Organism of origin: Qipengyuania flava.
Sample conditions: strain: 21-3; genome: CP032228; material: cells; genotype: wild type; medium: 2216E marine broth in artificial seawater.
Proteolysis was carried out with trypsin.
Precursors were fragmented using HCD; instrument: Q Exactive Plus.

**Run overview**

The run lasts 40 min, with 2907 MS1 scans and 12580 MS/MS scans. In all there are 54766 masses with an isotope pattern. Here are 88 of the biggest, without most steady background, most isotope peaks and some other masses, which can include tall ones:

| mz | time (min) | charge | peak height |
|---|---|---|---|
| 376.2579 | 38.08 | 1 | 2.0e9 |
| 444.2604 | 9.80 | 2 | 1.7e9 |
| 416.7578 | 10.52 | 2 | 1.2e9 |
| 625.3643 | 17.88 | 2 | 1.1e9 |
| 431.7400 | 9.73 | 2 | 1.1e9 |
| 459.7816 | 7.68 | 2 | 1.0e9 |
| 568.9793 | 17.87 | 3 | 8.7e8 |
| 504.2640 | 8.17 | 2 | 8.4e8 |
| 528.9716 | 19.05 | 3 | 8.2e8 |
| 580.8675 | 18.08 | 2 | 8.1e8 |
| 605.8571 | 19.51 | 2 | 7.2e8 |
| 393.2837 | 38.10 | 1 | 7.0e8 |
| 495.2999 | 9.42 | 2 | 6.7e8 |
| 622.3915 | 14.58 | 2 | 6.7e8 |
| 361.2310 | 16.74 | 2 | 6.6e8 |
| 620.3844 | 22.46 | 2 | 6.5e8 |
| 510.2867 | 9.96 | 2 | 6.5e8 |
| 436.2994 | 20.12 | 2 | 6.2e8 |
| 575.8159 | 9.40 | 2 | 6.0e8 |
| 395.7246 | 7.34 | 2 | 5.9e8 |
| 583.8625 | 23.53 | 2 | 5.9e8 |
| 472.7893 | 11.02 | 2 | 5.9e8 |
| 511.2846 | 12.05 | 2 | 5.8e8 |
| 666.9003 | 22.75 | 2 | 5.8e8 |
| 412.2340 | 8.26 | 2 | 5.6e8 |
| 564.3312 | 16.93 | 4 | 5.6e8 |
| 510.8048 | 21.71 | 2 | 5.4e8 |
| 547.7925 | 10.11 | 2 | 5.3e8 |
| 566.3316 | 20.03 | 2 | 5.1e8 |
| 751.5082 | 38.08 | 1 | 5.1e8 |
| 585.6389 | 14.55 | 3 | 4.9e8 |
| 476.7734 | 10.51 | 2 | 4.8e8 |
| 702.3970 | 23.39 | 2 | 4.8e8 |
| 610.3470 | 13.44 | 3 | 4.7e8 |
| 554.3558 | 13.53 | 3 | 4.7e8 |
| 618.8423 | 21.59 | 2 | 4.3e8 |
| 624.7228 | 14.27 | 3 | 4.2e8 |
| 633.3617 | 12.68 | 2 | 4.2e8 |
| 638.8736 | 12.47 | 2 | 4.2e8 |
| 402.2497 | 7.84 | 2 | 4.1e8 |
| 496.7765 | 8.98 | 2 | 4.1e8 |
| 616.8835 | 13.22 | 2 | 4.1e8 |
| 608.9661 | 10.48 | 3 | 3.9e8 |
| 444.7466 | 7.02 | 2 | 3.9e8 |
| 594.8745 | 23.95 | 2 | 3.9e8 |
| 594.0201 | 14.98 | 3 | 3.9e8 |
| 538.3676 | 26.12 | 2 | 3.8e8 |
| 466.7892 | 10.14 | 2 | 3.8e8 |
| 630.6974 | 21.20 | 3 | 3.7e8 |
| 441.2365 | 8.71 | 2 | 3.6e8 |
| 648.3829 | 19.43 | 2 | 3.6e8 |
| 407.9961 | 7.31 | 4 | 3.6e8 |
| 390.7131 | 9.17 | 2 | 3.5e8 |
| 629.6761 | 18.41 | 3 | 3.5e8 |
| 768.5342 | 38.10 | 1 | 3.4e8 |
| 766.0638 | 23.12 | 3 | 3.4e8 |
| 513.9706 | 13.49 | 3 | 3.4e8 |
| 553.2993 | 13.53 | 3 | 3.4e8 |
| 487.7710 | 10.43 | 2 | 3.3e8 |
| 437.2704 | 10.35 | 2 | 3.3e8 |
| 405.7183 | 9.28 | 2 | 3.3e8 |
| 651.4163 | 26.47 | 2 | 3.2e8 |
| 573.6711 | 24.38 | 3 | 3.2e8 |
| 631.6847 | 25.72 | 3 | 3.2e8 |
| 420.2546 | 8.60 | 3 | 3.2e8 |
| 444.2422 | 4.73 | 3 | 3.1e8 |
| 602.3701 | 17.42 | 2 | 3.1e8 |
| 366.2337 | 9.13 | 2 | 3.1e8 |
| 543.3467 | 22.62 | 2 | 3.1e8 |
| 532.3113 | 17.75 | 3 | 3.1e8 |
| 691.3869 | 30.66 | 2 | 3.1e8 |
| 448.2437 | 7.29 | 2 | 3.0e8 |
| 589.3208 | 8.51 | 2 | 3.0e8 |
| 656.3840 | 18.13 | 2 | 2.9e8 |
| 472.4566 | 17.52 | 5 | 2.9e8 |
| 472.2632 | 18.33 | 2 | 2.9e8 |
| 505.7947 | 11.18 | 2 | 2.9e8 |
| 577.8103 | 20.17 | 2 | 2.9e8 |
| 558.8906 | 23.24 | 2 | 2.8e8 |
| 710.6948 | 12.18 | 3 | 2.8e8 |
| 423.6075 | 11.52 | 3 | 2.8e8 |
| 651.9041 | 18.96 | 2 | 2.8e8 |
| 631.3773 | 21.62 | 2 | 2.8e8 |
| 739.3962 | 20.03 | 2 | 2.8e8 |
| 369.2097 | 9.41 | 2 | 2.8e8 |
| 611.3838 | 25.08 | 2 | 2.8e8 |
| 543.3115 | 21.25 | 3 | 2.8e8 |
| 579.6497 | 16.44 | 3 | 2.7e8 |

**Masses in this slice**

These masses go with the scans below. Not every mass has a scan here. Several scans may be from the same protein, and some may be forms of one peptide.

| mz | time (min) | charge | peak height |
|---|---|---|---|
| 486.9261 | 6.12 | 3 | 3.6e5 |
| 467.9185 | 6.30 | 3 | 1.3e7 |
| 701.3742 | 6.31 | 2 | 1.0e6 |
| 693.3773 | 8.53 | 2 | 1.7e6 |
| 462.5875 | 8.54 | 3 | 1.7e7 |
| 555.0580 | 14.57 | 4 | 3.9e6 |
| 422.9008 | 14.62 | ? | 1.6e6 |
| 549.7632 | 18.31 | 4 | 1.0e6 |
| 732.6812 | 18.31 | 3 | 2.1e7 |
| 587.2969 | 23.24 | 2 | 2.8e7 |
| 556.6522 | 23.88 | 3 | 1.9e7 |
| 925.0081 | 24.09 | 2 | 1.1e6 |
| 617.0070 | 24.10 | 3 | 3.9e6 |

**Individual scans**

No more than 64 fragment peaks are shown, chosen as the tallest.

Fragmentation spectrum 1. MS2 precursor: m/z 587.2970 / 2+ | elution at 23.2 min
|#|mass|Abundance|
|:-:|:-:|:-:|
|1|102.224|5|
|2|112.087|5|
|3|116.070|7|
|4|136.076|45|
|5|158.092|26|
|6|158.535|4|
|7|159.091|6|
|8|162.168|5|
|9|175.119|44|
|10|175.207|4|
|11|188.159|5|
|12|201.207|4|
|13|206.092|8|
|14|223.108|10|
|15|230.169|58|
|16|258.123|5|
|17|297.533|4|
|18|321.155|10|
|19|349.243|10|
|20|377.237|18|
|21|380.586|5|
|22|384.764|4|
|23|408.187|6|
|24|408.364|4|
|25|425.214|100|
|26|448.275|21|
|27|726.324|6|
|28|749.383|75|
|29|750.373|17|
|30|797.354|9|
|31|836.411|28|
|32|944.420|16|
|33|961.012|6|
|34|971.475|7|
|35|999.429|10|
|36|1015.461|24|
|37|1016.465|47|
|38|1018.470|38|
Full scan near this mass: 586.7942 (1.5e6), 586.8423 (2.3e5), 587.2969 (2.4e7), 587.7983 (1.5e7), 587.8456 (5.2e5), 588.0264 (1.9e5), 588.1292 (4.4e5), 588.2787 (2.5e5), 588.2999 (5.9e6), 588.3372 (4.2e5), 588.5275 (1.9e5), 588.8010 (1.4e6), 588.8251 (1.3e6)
Annotated peaks: y3 425.214, b4 749.383, whole tag 230.169, Y immonium 136.076, y1 175.119, b5 836.411, y1-NH3 158.092, b2 448.275, b1 377.237, a1 349.243, y2-NH3 321.155, y6 797.354, W immonium 159.091, y3-NH3 408.187, y5 726.324, R-NH3 immonium 112.087, int AW 258.123
Matches: {"[TMT6plex]-FAWDSYR": "99%"}

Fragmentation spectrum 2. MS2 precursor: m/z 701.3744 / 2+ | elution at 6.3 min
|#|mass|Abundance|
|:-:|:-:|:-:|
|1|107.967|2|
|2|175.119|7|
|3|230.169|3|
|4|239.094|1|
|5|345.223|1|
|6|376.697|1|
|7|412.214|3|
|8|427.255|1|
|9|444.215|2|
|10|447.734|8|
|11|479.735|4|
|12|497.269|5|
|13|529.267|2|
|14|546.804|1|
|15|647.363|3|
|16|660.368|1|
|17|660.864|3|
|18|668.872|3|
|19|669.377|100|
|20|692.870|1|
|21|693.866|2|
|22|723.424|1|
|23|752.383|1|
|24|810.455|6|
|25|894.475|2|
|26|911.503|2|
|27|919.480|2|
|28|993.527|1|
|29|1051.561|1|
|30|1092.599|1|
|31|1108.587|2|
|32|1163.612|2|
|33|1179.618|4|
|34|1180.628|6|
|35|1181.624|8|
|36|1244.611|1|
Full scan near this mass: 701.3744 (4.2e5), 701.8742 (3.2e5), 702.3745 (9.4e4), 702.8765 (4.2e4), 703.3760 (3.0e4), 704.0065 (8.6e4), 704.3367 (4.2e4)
Annotated peaks: prec-CH4SO(2+) 669.377, y1 175.119, y8 810.455, b8(2+) 479.735, whole tag 230.169, y9-NH3 894.475, y9 911.503, b7(2+) 444.215, b9(2+) 529.267, y7 723.424, b6-CH4SO 752.383, b9-CH4SO 993.527, y3 345.223, b10-CH4SO 1092.599, y11-CH4SO 1051.561
Matches: {"[TMT6plex]-GGM[Oxidation]TSHAAVVAR": "99%"}

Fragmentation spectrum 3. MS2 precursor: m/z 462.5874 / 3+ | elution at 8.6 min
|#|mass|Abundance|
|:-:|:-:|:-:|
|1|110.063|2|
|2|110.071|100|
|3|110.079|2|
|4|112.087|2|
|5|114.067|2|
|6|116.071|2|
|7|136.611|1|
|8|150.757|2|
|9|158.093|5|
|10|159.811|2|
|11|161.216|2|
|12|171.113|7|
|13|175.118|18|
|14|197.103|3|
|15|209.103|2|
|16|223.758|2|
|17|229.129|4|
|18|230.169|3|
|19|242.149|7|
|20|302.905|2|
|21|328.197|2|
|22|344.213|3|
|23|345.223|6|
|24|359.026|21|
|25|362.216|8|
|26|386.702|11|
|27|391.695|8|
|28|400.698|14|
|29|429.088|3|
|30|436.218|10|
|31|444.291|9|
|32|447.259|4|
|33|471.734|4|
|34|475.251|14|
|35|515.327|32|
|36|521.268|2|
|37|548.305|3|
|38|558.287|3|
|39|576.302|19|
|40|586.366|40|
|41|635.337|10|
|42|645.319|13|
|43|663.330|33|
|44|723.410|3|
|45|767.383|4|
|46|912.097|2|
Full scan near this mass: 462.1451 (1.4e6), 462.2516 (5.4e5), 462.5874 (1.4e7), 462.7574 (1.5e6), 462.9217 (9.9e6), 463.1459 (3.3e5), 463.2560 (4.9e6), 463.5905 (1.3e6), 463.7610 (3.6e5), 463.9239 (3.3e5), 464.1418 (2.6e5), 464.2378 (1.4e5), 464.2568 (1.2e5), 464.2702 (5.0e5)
Relative to scan 2, this peptide measures about 15.99 Da lighter. Recurring here: scan 2's y1 and y3. Shifted by that mass, divided by the ion's charge: that scan's b7(2+) to 436.218, b8(2+) to 471.734, b9(2+) to 521.268.
Annotated peaks: H immonium 110.071, y6 586.366, b5 663.330, y5 515.327, b4 576.302, y1 175.118, b3 475.251, b6(2+) 400.698, b5-H2O 645.319, a5 635.337, b7(2+) 436.218, y4 444.291, b6-H2O(2+) 391.695, y7(2+) 362.216, int AAV 242.149, int AV 171.113, y3 345.223, y1-NH3 158.093, b8(2+) 471.734, a3 447.259, y2-NH3 229.129, whole tag 230.169, b2 344.213, b4-H2O 558.287, a4 548.305, b9(2+) 521.268, int HA 209.103, y3-NH3 328.197, R-NH3 immonium 112.087
Matches: {"[TMT6plex]-GGMTSHAAVVAR": "99%"}

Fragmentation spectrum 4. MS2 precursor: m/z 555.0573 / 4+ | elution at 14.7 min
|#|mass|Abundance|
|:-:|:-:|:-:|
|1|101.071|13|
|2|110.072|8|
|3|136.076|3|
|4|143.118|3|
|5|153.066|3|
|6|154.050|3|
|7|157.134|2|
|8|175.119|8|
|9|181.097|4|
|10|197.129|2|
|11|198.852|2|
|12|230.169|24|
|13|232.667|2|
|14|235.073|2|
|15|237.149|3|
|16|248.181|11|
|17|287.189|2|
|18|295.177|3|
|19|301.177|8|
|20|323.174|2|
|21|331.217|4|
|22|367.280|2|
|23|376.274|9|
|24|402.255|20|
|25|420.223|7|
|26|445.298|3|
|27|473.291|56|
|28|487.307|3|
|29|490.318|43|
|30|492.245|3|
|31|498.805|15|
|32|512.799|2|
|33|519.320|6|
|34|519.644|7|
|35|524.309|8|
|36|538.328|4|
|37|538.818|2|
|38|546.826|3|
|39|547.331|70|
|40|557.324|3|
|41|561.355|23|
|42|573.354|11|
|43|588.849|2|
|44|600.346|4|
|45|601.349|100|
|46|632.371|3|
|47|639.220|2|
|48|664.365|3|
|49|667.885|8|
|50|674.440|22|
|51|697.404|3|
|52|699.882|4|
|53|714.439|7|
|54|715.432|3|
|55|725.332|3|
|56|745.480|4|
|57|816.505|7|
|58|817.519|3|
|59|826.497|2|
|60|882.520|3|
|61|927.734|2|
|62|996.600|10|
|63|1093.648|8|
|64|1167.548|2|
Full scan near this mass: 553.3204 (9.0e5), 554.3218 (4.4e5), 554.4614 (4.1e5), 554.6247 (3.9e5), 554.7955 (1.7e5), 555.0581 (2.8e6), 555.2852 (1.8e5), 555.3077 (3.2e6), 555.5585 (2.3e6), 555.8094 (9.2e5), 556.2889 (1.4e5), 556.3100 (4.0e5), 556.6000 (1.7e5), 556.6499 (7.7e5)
Annotated peaks: none made
Matches: no confident match

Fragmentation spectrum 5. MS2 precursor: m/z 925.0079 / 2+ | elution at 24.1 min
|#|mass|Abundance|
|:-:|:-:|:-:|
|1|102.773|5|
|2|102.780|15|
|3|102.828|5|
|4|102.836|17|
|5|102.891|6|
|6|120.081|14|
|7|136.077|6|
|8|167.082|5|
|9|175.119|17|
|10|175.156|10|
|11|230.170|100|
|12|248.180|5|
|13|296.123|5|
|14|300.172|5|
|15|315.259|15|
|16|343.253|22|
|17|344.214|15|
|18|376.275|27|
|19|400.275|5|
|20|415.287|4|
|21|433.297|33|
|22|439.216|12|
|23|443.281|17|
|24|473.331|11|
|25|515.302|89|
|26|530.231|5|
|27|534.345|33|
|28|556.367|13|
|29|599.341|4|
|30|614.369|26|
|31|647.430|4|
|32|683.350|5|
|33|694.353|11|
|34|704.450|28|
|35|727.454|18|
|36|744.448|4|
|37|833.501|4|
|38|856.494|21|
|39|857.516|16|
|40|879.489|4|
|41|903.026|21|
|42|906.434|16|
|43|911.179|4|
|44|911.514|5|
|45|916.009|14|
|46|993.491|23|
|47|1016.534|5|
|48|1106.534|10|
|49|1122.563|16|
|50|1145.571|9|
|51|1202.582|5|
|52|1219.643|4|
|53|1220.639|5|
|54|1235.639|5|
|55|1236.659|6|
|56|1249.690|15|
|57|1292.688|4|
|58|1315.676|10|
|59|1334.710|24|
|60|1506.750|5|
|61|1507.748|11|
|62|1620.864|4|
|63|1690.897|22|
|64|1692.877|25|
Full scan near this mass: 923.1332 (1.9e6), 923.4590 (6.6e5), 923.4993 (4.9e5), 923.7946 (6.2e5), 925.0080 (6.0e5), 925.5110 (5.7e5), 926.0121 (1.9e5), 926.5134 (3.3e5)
Annotated peaks: whole tag 230.170, b3 515.302, y3 534.345, y2 433.297, y5 704.450, y1 376.275, b4 614.369, y10 1334.710, b1 343.253, b6 856.494, b5 727.454, y8 1122.563, a1 315.259, prec-H2O(2+) 916.009, b10 1315.676, b8 1145.571, y9 1235.639, b9 1202.582, y12 1506.750, b2 400.275, b7 1016.534, y4 647.430, y2-H2O 415.287, y6 833.501
Matches: {"[TMT6plex]-IGDVIEC[Carbamidomethyl]EGITGK[TMT6plex]": "99%"}

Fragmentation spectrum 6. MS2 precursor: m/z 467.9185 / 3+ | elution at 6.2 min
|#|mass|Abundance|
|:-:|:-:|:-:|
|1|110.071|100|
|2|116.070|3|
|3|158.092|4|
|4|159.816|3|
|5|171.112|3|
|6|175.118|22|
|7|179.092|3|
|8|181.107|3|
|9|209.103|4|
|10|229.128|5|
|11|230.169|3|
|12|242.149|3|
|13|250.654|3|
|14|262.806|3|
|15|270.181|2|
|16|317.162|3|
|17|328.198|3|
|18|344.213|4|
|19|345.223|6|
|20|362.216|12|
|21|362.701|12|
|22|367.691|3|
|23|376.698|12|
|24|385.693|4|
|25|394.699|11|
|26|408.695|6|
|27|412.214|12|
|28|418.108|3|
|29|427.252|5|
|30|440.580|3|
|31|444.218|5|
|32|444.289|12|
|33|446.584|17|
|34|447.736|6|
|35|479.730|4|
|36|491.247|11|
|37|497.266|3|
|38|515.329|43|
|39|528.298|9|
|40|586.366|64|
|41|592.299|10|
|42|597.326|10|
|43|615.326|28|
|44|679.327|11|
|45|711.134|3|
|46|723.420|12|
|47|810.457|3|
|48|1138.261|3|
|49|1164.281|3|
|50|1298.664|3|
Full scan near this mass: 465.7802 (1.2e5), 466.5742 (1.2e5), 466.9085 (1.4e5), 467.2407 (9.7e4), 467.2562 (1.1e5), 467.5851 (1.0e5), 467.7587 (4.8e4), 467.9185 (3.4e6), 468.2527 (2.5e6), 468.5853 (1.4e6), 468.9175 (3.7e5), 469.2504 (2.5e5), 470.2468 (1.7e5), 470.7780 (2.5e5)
Same neutral mass as scan 2, at another charge and at about the same time. Shared peaks include scan 2's b7(2+), b8(2+), y1, y3, y7 and y8.
Annotated peaks: H immonium 110.071, y6 586.366, y5 515.329, b5-CH4SO 615.326, y1 175.118, prec-CH4SO(3+) 446.584, y4 444.289, y7(2+) 362.216, y7 723.420, b5 679.327, b3 491.247, b4 592.299, b4-CH4SO 528.298, y3 345.223, b6(2+) 408.695, y2-NH3 229.128, b3-CH4SO 427.252, b7(2+) 444.218, b8(2+) 479.730, int HA 209.103, b2 344.213, y1-NH3 158.092, y3-NH3 328.198, y8 810.457, int AAV 242.149, int HA-CO 181.107, int AV 171.112, whole tag 230.169, int AVV 270.181
Matches: {"[TMT6plex]-GGM[Oxidation]TSHAAVVAR": "99%"}

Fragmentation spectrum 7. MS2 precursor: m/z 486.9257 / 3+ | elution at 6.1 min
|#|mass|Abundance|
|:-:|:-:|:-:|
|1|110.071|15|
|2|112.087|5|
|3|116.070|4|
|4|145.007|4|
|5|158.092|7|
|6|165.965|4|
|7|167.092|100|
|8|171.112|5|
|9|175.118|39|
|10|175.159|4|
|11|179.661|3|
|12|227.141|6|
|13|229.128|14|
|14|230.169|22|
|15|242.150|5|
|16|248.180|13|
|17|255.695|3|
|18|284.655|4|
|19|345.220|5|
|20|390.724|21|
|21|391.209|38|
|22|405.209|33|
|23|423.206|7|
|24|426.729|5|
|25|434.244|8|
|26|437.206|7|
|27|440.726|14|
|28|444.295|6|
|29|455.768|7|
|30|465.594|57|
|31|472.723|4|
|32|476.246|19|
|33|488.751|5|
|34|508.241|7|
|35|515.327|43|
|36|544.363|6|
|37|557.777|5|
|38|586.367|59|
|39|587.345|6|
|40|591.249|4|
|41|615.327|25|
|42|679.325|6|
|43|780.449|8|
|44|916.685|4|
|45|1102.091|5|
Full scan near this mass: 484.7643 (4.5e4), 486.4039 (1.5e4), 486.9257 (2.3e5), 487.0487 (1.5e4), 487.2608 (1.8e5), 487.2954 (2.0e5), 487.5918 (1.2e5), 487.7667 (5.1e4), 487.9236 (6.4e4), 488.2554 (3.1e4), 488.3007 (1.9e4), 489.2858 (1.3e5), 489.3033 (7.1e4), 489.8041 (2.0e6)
Compared with scan 2, the neutral mass is about 57.02 Da heavier. Shared peaks include that scan's y1 and y3. Shifted by that mass, divided by the ion's charge: that scan's b7(2+) to 472.723, b8(2+) to 508.241, b9(2+) to 557.777, y7 to 780.449.
Annotated peaks: y6 586.367, prec-CH4SO(3+) 465.594, y5 515.327, y1 175.118, b5-CH4SO 615.327, whole tag 230.169, y7(2+) 390.724, y9-NH3(2+) 476.246, H immonium 110.071, y2-NH3 229.128, y8(2+) 434.244, y7 780.449, y1-NH3 158.092, b6(2+) 437.206, b8(2+) 508.241, b5 679.325, y4 444.295, R-NH3 immonium 112.087, y3 345.220, int AV 171.112, b9(2+) 557.777, int AAV 242.150, b7(2+) 472.723
Matches: {"[TMT6plex]-GGM[Oxidation]TSH[Carbamidomethyl]AAVVAR": "90%"}

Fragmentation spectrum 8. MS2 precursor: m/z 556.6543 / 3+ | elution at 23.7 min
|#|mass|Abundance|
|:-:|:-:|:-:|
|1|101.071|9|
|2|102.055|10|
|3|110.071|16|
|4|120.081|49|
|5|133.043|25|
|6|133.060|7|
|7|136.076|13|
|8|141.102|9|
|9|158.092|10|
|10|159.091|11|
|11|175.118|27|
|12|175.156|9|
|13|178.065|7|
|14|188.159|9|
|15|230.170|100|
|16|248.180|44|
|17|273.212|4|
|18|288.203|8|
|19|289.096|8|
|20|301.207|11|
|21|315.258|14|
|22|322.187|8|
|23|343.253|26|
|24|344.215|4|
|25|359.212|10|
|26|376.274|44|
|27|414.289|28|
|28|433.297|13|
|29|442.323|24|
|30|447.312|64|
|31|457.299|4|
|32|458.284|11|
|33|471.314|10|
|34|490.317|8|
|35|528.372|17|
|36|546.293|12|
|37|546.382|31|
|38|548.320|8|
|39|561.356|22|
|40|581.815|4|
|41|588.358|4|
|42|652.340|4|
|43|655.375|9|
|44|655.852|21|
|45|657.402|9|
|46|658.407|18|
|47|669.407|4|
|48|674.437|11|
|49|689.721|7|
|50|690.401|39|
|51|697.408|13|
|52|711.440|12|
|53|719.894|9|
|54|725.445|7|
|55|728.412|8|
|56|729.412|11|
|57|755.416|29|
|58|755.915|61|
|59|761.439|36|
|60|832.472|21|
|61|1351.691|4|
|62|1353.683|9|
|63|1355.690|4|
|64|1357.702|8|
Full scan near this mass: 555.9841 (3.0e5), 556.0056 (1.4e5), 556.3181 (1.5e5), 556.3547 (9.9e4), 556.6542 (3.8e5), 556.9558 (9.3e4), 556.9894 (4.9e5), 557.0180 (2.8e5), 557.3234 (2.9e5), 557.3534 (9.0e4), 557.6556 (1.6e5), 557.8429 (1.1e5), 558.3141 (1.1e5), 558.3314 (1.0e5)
Annotated peaks: whole tag 230.170, y2 447.312, F immonium 120.081, y1 376.274, b4 690.401, b5 761.439, y3 546.382, b2 414.289, C(cam) immonium 133.043, b3 561.356, b6 832.472, y3-H2O 528.372, b1 301.207, y4 674.437, E immonium 102.055, Q immonium 101.071, a1 273.212
Matches: {"[TMT6plex]-AIFEAAC[Carbamidomethyl]QVAK[TMT6plex] as its M+2 isotope": "99%"}

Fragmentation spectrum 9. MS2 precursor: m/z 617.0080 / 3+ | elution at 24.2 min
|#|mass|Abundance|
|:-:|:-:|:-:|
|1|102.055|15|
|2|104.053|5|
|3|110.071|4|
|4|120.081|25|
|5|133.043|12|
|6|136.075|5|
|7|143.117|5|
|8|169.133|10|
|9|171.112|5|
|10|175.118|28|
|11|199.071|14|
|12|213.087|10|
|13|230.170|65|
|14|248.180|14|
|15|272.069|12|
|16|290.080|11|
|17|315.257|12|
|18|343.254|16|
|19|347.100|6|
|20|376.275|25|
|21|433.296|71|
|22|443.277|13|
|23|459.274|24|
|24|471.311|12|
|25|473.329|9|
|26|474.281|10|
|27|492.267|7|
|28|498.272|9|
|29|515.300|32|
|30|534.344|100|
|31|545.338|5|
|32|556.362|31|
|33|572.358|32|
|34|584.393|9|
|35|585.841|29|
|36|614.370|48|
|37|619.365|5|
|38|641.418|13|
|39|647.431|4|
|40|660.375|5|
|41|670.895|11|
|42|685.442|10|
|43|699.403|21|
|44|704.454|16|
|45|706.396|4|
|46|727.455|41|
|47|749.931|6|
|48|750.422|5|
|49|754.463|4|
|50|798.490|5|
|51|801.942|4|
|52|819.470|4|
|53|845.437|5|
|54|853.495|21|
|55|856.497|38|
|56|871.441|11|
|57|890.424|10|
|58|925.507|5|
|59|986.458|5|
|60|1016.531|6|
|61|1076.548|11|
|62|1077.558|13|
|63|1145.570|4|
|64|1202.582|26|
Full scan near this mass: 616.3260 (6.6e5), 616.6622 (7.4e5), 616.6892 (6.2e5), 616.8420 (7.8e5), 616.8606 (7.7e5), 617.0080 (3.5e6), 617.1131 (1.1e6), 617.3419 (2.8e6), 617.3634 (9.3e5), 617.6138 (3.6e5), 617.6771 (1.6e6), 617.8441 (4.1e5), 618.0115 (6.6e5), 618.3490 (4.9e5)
Same neutral mass as scan 5, in a different charge state and at about the same time. Shared peaks include scan 5's b7, b8, b9, y1, y2, y3, y4 and y5.
Annotated peaks: y3 534.344, y2 433.296, whole tag 230.170, b4 614.370, b5 727.455, b6 856.497, b3 515.300, b9 1202.582, y1 376.275, y5 704.454, b1 343.254, E immonium 102.055, a1 315.257, C(cam) immonium 133.043, int EC[Carbamidomethyl]-H2O 272.069, int EC[Carbamidomethyl] 290.080, b7 1016.531, int C[Carbamidomethyl]EG 347.100, int GI-CO 143.117, int GI 171.112, y4 647.431, b8 1145.570
Matches: {"[TMT6plex]-IGDVIEC[Carbamidomethyl]EGITGK[TMT6plex]": "99%"}

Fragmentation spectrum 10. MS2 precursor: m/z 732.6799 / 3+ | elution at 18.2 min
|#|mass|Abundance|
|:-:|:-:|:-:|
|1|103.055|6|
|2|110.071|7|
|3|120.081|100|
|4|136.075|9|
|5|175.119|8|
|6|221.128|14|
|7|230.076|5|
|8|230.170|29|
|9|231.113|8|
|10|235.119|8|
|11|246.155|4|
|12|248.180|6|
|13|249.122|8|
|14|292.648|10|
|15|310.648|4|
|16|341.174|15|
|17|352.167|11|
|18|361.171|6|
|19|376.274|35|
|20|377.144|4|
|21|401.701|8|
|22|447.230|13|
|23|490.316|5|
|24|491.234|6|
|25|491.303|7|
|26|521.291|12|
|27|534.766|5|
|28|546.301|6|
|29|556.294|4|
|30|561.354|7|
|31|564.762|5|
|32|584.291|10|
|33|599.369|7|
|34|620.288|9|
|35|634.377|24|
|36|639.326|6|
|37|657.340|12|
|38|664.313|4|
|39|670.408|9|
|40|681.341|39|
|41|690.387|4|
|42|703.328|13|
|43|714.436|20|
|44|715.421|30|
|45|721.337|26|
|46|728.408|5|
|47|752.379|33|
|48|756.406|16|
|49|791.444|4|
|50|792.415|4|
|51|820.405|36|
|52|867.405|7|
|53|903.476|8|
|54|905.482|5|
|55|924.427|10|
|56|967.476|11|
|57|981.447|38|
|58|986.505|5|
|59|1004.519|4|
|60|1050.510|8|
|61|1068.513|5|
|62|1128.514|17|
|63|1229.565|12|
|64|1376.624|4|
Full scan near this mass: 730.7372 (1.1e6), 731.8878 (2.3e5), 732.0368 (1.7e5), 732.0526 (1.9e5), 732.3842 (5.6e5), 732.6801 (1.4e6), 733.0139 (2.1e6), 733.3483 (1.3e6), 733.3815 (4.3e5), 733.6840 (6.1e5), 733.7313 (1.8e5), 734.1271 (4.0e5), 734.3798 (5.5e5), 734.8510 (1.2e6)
Annotated peaks: F immonium 120.081, y6 681.341, y10 981.447, b5 820.405, y7 752.379, whole tag 230.170, b4 721.337, y11 1128.514, b5-CH4SO 756.406, y6(2+) 341.174, int FT-CO 221.128, y4 447.230, b4-H2O 703.328, y12 1229.565, b4-CH4SO 657.340, b6 967.476, y9 924.427, y5 584.291, y5(2+) 292.648, b3 620.288, int FT-H2O 231.113, b6-CH4SO 903.476, y1 175.119, b7-H2O 1050.510, int FT 249.122, int PH 235.119, H immonium 110.071, y8 867.405, y11(2+) 564.762, int GGD 230.076, b7 1068.513, b3-CH4SO 556.294, int FGGD 377.144, y6-NH3 664.313, y13 1376.624, b7-CH4SO 1004.519, a5 792.415, y2 246.155
Matches: {"[TMT6plex]-M[Oxidation]NETVFTFGGDAPHSNAR": "99%"}

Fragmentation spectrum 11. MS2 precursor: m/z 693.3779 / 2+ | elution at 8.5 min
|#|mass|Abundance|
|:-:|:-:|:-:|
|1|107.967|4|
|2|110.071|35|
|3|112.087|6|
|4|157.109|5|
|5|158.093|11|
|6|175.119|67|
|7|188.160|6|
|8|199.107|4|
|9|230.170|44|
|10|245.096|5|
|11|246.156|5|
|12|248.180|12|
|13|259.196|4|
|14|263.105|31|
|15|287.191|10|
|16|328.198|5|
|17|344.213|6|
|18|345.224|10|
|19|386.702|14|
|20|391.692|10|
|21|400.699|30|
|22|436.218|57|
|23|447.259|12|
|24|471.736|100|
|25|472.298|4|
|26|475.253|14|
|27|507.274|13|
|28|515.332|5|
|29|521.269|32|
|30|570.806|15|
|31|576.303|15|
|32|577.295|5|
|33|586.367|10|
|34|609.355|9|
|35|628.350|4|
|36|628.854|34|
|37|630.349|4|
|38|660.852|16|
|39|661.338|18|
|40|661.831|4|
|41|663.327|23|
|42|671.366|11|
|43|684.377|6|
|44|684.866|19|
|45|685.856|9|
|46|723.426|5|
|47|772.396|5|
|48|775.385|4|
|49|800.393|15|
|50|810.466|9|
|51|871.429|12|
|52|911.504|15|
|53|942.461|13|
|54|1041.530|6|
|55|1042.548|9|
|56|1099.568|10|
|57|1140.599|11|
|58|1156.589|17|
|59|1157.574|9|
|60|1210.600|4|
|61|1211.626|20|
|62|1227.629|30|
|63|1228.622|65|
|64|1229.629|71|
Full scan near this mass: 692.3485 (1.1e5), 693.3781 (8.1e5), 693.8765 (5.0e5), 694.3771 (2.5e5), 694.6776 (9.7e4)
Same neutral mass as scan 3, at another charge and at about the same time. Recurring here: that scan's b6(2+), b7(2+), b8(2+), b9(2+), y1, y3, y5 and y6.
Annotated peaks: b8(2+) 471.736, y1 175.119, b7(2+) 436.218, whole tag 230.170, H immonium 110.071, b9(2+) 521.269, b6(2+) 400.699, b5 663.327, prec-NH3(2+) 684.866, y9 911.504, b6 800.393, b4 576.303, b10(2+) 570.806, b3 475.253, b8 942.461, b7 871.429, a3 447.259, b10 1140.599, y1-NH3 158.093, y6 586.367, b6-H2O(2+) 391.692, y11 1099.568, b1 287.191, y3 345.224, y10 1042.548, R-NH3 immonium 112.087, prec-H2O(2+) 684.377, b9 1041.530, b2 344.213, y1-H2O 157.109, a6 772.396, y3-NH3 328.198, y2 246.156, y5 515.332, y7 723.426, a1 259.196
Matches: {"[TMT6plex]-GGMTSHAAVVAR": "99%"}

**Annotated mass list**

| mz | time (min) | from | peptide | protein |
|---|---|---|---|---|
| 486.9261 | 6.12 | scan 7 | [TMT6plex]-GGM[Oxidation]TSH[Carbamidomethyl]AAVVAR | Pyruvate, phosphate dikinase (A0A3T1CIN7) |
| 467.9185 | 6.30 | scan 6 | [TMT6plex]-GGM[Oxidation]TSHAAVVAR | Pyruvate, phosphate dikinase (A0A3T1CIN7) |
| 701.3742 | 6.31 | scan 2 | [TMT6plex]-GGM[Oxidation]TSHAAVVAR | Pyruvate, phosphate dikinase (A0A3T1CIN7) |
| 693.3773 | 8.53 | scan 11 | [TMT6plex]-GGMTSHAAVVAR | Pyruvate, phosphate dikinase (A0A3T1CIN7) |
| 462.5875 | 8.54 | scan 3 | [TMT6plex]-GGMTSHAAVVAR | Pyruvate, phosphate dikinase (A0A3T1CIN7) |
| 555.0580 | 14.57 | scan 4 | unlabelled | - |
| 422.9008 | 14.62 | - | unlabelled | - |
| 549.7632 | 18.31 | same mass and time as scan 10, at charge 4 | [TMT6plex]-M[Oxidation]NETVFTFGGDAPHSNAR | Pyruvate, phosphate dikinase (A0A3T1CIN7) |
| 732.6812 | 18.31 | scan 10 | [TMT6plex]-M[Oxidation]NETVFTFGGDAPHSNAR | Pyruvate, phosphate dikinase (A0A3T1CIN7) |
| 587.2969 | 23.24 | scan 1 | [TMT6plex]-FAWDSYR | Pyruvate, phosphate dikinase (A0A3T1CIN7) |
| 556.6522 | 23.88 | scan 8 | [TMT6plex]-AIFEAAC[Carbamidomethyl]QVAK[TMT6plex] as its M+2 isotope | Pyruvate, phosphate dikinase (A0A3T1CIN7) |
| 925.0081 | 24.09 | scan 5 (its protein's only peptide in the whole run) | [TMT6plex]-IGDVIEC[Carbamidomethyl]EGITGK[TMT6plex] | Small-conductance mechanosensitive channel (A0A3T1CIY5) (rests on one peptide) |
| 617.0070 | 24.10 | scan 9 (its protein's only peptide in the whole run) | [TMT6plex]-IGDVIEC[Carbamidomethyl]EGITGK[TMT6plex] | Small-conductance mechanosensitive channel (A0A3T1CIY5) (rests on one peptide) |

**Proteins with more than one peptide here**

- Scans 1, 2, 3, 6, 7, 8, 10 and 11: 4 peptides of Pyruvate, phosphate dikinase (EKJ_16880, A0A3T1CIN7, Qipengyuania flava). These scans cover residues 1-18, 134-140, 465-476 and 698-708 of its 889 residues.